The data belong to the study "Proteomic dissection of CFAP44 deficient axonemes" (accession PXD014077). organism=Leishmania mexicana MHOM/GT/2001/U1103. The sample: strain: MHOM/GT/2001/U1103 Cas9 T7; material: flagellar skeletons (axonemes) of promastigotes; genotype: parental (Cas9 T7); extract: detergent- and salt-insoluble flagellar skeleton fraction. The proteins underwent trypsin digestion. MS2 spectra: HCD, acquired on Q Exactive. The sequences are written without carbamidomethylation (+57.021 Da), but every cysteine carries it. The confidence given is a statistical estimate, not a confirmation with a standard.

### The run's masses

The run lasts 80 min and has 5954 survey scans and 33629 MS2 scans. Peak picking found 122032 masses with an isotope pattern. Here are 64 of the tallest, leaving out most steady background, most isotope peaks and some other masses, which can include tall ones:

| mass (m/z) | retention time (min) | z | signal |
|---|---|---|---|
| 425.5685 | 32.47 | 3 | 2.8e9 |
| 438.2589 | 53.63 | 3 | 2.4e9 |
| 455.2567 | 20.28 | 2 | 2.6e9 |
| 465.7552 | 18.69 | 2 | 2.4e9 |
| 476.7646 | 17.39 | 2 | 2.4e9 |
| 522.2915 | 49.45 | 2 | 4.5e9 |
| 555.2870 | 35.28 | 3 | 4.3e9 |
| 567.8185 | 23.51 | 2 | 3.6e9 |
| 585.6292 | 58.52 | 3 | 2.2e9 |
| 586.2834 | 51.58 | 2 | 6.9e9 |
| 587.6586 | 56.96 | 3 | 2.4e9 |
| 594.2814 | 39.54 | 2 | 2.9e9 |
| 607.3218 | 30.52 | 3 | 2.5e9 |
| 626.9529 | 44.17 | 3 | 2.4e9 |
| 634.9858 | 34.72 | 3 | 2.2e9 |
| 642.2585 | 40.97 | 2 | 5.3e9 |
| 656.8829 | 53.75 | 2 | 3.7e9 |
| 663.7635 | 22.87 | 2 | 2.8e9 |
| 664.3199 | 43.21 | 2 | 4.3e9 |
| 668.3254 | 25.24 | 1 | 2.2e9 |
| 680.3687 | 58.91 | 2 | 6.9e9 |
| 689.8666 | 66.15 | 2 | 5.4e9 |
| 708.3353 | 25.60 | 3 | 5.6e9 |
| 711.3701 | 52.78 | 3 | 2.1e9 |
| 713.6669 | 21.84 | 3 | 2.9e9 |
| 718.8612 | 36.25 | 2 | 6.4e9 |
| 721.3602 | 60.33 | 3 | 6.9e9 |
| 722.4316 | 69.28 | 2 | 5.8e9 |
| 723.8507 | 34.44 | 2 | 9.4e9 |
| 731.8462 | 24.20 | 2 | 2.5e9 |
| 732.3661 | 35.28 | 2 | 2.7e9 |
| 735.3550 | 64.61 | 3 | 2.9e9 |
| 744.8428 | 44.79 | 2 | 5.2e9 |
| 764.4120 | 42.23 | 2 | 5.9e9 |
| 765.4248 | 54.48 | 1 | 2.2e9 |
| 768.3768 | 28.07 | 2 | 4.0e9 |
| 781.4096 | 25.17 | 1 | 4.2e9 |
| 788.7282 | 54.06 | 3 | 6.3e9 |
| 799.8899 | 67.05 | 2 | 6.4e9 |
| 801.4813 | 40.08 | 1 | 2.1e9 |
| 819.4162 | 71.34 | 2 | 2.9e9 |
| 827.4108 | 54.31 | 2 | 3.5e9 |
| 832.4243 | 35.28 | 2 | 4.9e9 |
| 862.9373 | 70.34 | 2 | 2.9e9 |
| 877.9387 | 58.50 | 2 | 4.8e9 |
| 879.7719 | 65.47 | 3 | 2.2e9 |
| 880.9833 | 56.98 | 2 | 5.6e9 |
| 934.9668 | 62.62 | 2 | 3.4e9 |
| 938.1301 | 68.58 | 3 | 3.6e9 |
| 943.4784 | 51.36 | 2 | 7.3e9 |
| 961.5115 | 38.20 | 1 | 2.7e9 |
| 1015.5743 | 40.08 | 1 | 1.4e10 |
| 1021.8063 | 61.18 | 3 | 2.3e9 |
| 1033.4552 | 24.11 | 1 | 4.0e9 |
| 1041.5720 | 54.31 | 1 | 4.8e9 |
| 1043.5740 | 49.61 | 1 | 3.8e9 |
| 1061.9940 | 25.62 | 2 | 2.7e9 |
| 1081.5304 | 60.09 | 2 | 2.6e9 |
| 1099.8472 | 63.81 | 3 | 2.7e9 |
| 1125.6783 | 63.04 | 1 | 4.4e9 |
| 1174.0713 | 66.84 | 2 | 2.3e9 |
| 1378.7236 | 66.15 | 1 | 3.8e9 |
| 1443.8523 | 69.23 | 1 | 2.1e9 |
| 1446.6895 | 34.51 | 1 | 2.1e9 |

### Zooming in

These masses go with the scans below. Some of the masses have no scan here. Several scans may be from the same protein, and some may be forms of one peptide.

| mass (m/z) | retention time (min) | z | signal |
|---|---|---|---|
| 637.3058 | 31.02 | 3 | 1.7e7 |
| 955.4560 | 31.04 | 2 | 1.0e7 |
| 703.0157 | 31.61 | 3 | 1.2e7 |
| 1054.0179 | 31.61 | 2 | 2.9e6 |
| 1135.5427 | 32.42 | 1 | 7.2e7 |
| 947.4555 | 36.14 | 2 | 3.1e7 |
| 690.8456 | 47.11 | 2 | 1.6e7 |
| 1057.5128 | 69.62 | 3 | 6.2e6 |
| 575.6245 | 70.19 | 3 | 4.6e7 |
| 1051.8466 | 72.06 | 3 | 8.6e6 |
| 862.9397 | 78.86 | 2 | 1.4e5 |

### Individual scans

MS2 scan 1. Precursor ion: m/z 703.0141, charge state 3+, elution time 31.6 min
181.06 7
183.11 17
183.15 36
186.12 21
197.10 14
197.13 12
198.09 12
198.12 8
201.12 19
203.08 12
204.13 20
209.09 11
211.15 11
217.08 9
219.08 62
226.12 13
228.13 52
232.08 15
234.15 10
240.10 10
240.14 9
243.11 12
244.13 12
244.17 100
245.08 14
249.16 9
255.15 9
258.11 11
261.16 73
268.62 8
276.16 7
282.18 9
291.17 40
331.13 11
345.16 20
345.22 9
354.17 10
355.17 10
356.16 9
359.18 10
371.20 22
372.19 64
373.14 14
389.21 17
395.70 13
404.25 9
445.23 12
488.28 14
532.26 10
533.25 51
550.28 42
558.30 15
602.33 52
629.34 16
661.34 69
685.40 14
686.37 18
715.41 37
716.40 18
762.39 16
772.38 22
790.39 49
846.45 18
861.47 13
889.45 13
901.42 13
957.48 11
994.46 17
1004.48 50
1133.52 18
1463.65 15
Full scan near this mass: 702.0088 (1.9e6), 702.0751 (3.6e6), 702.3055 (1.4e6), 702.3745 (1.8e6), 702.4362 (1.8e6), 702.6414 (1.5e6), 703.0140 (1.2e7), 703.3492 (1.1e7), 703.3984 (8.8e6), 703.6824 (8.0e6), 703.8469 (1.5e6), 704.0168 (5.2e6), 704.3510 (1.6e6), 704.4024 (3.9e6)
Peptide matches:
* GRMSTKEVDEQMLNVQNK, probability 99%
From: Tubulin beta chain (LMXM_32_0794, E9B3R4)
Assigned peaks: b2-17 197.10, internal DE-28 217.08, internal MS 219.08, internal LN 228.13, internal EQ-18 240.10, internal QN 243.11, y2-17 244.13, internal DE 245.08, internal EQ 258.11, y2 261.16, internal MLN 359.18, y3-18 371.20, y3-17 372.19, internal DEQ 373.14, y3 389.21, b7(2+) 395.70, b8(2+) 445.23, y4 488.28, b5 533.25, y5 602.33, b6 661.34, y6 715.41, a7 762.39, b7-18 772.38, b7 790.39, y7 846.45, b8 889.45, y8-17 957.48, b9 1004.48, b10 1133.52

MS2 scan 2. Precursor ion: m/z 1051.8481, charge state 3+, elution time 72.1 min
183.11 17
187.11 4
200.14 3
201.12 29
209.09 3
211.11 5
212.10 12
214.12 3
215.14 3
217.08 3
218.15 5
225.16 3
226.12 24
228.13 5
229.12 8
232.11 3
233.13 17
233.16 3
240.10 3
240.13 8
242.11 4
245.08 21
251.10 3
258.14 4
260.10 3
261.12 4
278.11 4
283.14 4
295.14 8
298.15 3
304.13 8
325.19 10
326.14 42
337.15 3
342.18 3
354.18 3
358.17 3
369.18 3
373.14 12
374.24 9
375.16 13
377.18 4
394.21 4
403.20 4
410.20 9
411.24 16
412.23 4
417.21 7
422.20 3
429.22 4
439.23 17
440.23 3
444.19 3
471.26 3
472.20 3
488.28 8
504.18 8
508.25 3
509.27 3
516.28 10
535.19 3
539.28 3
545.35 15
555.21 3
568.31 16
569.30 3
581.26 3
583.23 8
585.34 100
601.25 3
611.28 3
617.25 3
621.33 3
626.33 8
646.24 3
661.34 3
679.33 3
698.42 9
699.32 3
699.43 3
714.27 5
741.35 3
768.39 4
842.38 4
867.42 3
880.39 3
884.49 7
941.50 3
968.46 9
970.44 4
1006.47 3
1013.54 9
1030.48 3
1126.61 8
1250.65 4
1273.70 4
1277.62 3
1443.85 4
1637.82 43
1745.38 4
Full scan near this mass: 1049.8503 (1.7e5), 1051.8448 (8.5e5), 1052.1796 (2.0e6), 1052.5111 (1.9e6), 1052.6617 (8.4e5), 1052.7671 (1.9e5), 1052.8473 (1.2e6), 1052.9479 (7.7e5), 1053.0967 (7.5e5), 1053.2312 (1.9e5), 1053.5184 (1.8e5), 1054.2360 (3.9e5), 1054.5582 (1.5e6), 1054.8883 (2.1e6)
Peptide matches:
* EVDEQMLNVQNKNSSYFIEWIPNNIK selected as M+1, probability 20%
* EVDEQMLN(deam)VQNKNSSYFIEWIPNNIK, probability 20%
* EVDEQMLNVQNKN(deam)SSYFIEWIPNNIK, probability 20%
* EVDEQMLNVQN(deam)KNSSYFIEWIPNNIK, probability 20%
Deamidation and a 13C precursor both add about 1 Da.
From: Tubulin beta chain (LMXM_32_0794, E9B3R4)
Assigned peaks for the first candidate: a2 201.12, b2-18 211.11, b2 229.12, internal IPN 325.19, internal PNN 326.14, internal NVQ 342.18, internal DEQ 373.14, y3 374.24, internal IPNN 439.23, y4-17 471.26, internal VDEQ 472.20, y4 488.28, internal DEQM 504.18, y5-17 568.31, b5-18 583.23, y5 585.34, b5 601.25, y6 698.42, b6-18 714.27, y7 884.49, y8 1013.54, y9 1126.61, y10 1273.70

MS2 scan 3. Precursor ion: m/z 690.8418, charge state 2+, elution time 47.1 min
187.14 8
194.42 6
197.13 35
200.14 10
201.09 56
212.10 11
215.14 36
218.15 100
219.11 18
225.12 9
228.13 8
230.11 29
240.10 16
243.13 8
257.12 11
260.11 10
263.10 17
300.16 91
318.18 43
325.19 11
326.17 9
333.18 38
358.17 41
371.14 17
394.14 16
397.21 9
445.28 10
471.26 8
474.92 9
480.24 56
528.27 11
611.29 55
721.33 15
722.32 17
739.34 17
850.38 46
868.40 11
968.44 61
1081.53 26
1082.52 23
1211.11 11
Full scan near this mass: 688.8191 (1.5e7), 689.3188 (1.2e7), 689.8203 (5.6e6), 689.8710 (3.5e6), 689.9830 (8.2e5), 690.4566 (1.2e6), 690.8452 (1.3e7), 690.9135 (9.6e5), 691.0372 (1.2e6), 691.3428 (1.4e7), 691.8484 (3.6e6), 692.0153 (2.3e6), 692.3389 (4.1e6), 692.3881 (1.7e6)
Peptide matches:
* VAELTQQMFDAK, probability 99%
From: Tubulin beta chain (LMXM_32_0794, E9B3R4)
Assigned peaks: internal LT-28 187.14, internal LT-18 197.13, y2-18 200.14, internal AE 201.09, internal TQ-18 212.10, internal LT 215.14, y2 218.15, internal EL-18 225.12, internal TQ 230.11, internal EL 243.13, internal QQ 257.12, internal QM 260.11, internal FD 263.10, b3 300.16, y3 333.18, internal TQQ 358.17, internal MFD 394.14, internal LTQQ 471.26, y4 480.24, y5 611.29, y6-18 721.33, y6-17 722.32, y6 739.34, y7-17 850.38, y8 968.44, y9 1081.53

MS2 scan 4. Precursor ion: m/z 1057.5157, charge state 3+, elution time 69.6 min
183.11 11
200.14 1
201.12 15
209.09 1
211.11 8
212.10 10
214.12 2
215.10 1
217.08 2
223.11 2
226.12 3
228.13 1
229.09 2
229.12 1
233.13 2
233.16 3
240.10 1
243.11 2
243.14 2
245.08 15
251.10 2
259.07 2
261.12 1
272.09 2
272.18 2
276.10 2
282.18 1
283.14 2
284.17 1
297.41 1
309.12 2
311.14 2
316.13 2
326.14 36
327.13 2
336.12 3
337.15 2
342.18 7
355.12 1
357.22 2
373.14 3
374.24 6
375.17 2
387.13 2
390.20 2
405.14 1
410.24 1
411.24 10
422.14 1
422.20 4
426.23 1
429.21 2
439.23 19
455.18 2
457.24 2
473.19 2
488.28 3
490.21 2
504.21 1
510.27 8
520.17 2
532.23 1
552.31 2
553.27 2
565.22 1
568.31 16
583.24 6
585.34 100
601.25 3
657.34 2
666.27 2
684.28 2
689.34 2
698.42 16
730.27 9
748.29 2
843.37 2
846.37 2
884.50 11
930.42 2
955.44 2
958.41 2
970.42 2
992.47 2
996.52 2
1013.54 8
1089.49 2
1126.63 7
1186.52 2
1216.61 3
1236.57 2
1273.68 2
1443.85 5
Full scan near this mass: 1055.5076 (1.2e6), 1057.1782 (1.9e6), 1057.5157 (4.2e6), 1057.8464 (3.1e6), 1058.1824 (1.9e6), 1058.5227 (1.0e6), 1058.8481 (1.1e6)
Peptide matches:
* EVDEQM(ox)LNVQNKNSSYFIEWIPNNIK selected as M+2, probability 45%
* EVDEQM(ox)LNVQNKN(deam)SSYFIEWIPNNIK selected as M+1, probability 15%
* EVDEQM(ox)LNVQN(deam)KNSSYFIEWIPNNIK selected as M+1, probability 15%
* EVDEQM(ox)LN(deam)VQNKNSSYFIEWIPNNIK selected as M+1, probability 10%
Deamidation and a 13C precursor both add about 1 Da.
From: Tubulin beta chain (LMXM_32_0794, E9B3R4)
Assigned peaks for the first candidate: internal LN-28 200.14, a2 201.12, b2-18 211.11, internal PN 212.10, internal NV 214.12, internal VD 215.10, internal DE-28 217.08, internal SY-28 223.11, internal LN 228.13, internal NN 229.09, b2 229.12, internal DE 245.08, internal SY 251.10, internal M(ox)L 261.12, internal QM(ox) 276.10, internal YF-28 283.14, internal YF 311.14, internal EW 316.13, internal PNN 326.14, internal NVQ 342.18, internal DEQ-18 355.12, y3-17 357.22, internal DEQ 373.14, y3 374.24, internal M(ox)LN 375.17, internal EQM(ox)-18 387.13, internal FIE 390.20, internal EQM(ox) 405.14, internal IEW 429.21, internal IPNN 439.23, b4-18 455.18, b4 473.19, y4 488.28, internal DEQM(ox) 520.17, internal YFIE 553.27, y5-17 568.31, b5-18 583.24, y5 585.34, b5 601.25, b6-64 684.28, y6 698.42, b6-18 730.27, b6 748.29, b7-18 843.37, y7 884.50, y8-17 996.52, y8 1013.54, y9 1126.63, y10 1273.68

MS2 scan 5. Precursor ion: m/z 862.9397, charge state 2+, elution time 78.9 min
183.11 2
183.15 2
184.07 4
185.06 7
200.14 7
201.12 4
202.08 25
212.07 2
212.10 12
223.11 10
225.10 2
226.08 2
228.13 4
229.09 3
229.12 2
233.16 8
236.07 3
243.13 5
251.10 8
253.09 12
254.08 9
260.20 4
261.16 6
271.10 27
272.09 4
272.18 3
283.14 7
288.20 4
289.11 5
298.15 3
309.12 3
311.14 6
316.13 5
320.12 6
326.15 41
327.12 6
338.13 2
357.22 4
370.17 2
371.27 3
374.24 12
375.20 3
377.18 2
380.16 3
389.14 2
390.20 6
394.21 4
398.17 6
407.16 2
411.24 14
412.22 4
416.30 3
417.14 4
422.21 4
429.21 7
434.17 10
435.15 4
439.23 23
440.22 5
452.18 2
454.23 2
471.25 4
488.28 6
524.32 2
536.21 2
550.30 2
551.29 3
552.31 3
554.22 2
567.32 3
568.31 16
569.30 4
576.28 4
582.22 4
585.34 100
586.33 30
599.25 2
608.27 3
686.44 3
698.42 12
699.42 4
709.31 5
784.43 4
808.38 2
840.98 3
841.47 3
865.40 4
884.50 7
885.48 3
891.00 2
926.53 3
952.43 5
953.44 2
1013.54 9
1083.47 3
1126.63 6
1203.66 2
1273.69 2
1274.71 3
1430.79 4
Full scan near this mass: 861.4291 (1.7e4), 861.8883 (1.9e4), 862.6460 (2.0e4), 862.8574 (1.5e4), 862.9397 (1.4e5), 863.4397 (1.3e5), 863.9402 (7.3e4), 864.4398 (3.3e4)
Peptide matches:
* NSSYFIEWIPNNIK, probability 99%
From: Tubulin beta chain (LMXM_32_0794, E9B3R4)
Assigned peaks: b2-18 184.07, b2-17 185.06, internal NI-28 200.14, b2 202.08, internal PN 212.10, internal SY-28 223.11, internal NI 228.13, internal NN 229.09, internal FI-28 233.16, internal IE 243.13, internal SY 251.10, y2 260.20, internal FI 261.16, b3-18 271.10, b3-17 272.09, internal YF-28 283.14, b3 289.11, internal YF 311.14, internal EW 316.13, internal SSY-18 320.12, internal PNN 326.15, internal SSY 338.13, y3-17 357.22, y3 374.24, internal SYF-18 380.16, internal FIE 390.20, internal SYF 398.17, internal IEW 429.21, b4-18 434.17, b4-17 435.15, internal IPNN 439.23, b4 452.18, y4-17 471.25, y4 488.28, y5-17 568.31, internal FIEW 576.28, b5-17 582.22, y5 585.34, b5 599.25, y6 698.42, y7 884.50, y8 1013.54, y9 1126.63, y10 1273.69

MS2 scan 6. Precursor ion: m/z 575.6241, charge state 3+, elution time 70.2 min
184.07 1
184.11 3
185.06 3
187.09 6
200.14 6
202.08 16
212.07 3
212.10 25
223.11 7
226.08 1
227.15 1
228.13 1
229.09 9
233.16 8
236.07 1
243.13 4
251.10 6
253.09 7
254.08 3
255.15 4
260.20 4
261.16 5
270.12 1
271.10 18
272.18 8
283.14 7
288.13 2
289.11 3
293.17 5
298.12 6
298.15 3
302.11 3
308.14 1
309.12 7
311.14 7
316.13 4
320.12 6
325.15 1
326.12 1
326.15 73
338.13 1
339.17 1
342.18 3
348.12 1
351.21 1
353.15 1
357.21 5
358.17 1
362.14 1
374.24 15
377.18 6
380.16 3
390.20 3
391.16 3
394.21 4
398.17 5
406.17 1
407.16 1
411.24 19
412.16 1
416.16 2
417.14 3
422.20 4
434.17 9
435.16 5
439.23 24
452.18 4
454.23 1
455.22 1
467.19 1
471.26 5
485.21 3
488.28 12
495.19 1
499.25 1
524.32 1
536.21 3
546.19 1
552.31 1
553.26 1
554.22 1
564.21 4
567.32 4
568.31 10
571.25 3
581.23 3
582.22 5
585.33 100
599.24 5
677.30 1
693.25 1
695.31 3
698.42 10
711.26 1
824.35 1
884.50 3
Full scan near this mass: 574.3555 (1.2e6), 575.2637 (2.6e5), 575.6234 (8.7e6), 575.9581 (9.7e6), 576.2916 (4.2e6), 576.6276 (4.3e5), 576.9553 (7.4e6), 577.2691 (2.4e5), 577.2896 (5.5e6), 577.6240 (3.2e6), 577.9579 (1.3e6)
Same neutral mass as scan 5, at another charge, but 9 min earlier. Recurring here: that scan's b4, b5, y2, y3, y4, y5, y6 and y7.
Peptide matches:
* NSSYFIEWIPNNIK, probability 99%
From: Tubulin beta chain (LMXM_32_0794, E9B3R4)
Assigned peaks: b2-18 184.07, internal PN-28 184.11, b2-17 185.06, internal NI-28 200.14, b2 202.08, internal PN 212.10, internal SY-28 223.11, internal NI 228.13, internal NN 229.09, internal FI-28 233.16, internal IE 243.13, internal SY 251.10, y2 260.20, internal FI 261.16, b3-18 271.10, internal YF-28 283.14, internal EW-28 288.13, b3 289.11, y5(2+) 293.17, internal EW-18 298.12, internal YF 311.14, internal EW 316.13, internal SSY-18 320.12, internal PNN 326.15, internal SSY 338.13, internal NNI 342.18, y3-17 357.21, y3 374.24, internal SYF-18 380.16, internal FIE 390.20, internal SYF 398.17, b4-18 434.17, internal IPNN 439.23, b4 452.18, y4-17 471.26, internal SSYF 485.21, y4 488.28, y5-17 568.31, a5 571.25, b5-18 581.23, b5-17 582.22, y5 585.33, b5 599.24, b6-17 695.31, y6 698.42, b7-17 824.35, y7 884.50

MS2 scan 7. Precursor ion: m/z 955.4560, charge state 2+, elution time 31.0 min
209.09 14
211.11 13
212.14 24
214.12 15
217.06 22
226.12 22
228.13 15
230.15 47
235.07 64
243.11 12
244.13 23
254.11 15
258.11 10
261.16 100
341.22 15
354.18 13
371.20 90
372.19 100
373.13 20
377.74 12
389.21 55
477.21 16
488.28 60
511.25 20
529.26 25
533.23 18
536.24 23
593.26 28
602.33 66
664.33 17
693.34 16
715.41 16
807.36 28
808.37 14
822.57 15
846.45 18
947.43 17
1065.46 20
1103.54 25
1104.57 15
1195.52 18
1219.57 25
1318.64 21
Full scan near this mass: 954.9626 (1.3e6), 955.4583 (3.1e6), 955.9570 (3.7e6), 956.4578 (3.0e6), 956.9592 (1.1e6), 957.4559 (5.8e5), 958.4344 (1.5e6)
Against scan 1, the neutral mass is about 197.12 Da lighter. Recurring here: that scan's y2, y3, y4, y5, y6 and y7. Moved by the same mass: that scan's b7 to 593.26 (b5 here), b9 to 807.36 (b7 here).
Peptide matches:
* M(ox)STKEVDEQMLNVQNK, probability 99%
From: Tubulin beta chain (LMXM_32_0794, E9B3R4)
Assigned peaks: internal TK-18 212.14, internal NV 214.12, b2-18 217.06, internal LN 228.13, internal TK 230.15, b2 235.07, internal QN 243.11, y2-17 244.13, internal EQ 258.11, y2 261.16, y3-18 371.20, y3-17 372.19, internal DEQ 373.13, y3 389.21, y4 488.28, b5-64 529.26, b5 593.26, y5 602.33, y6 715.41, b7 807.36, y7 846.45

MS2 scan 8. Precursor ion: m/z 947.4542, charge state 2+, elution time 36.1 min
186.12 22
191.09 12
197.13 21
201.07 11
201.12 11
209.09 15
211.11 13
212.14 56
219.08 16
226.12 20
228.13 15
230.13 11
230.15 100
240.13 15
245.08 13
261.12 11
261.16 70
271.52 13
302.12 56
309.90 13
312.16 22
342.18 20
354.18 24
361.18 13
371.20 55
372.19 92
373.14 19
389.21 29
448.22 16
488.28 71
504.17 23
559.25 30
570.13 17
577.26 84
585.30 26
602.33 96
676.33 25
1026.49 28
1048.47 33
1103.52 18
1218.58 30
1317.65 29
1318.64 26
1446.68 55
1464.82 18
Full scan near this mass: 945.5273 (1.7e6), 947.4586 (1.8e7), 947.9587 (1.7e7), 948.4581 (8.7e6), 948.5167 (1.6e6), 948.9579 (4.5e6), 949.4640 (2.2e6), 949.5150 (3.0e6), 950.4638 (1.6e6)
Against scan 7, this peptide measures about 16.00 Da lighter. Recurring here: scan 7's y2, y3, y4 and y5. Shifted by that mass: scan 7's b5 to 577.26.
Peptide matches:
* MSTKEVDEQMLNVQNK, probability 99%
From: Tubulin beta chain (LMXM_32_0794, E9B3R4)
Assigned peaks: a2 191.09, b2-18 201.07, internal TK-18 212.14, b2 219.08, internal LN 228.13, internal TK 230.15, internal DE 245.08, y2 261.16, b3-18 302.12, y3-18 371.20, y3-17 372.19, internal DEQ 373.14, y3 389.21, b4 448.22, y4 488.28, internal DEQM 504.17, b5-18 559.25, b5 577.26, y5-17 585.30, y5 602.33, b6 676.33, b9 1048.47, y10 1218.58, y11 1317.65, y12 1446.68

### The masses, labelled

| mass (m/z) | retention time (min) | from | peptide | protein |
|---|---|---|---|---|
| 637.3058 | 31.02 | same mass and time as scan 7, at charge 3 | M(ox)STKEVDEQMLNVQNK | Tubulin beta chain (E9B3R4) |
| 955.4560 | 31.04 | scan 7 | M(ox)STKEVDEQMLNVQNK | Tubulin beta chain (E9B3R4) |
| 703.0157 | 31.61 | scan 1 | GRMSTKEVDEQMLNVQNK | Tubulin beta chain (E9B3R4) |
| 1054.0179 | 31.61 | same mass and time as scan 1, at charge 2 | GRMSTKEVDEQMLNVQNK | Tubulin beta chain (E9B3R4) |
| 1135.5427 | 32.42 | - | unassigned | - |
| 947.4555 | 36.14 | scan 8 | MSTKEVDEQMLNVQNK | Tubulin beta chain (E9B3R4) |
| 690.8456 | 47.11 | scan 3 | VAELTQQMFDAK | Tubulin beta chain (E9B3R4) |
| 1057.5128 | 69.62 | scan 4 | EVDEQM(ox)LNVQNKNSSYFIEWIPNNIK selected as M+2 (uncertain) | Tubulin beta chain (E9B3R4) |
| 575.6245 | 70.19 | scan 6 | NSSYFIEWIPNNIK | Tubulin beta chain (E9B3R4) |
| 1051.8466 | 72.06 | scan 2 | EVDEQMLNVQNKNSSYFIEWIPNNIK selected as M+1 (uncertain) | Tubulin beta chain (E9B3R4) |
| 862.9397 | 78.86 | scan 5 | NSSYFIEWIPNNIK | Tubulin beta chain (E9B3R4) |

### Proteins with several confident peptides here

- Scans 1, 2, 3, 4, 5, 6, 7 and 8: 5 peptides of Tubulin beta chain (LMXM_32_0794, E9B3R4). These scans cover residues 336-347 and 369-400 of its 493 residues.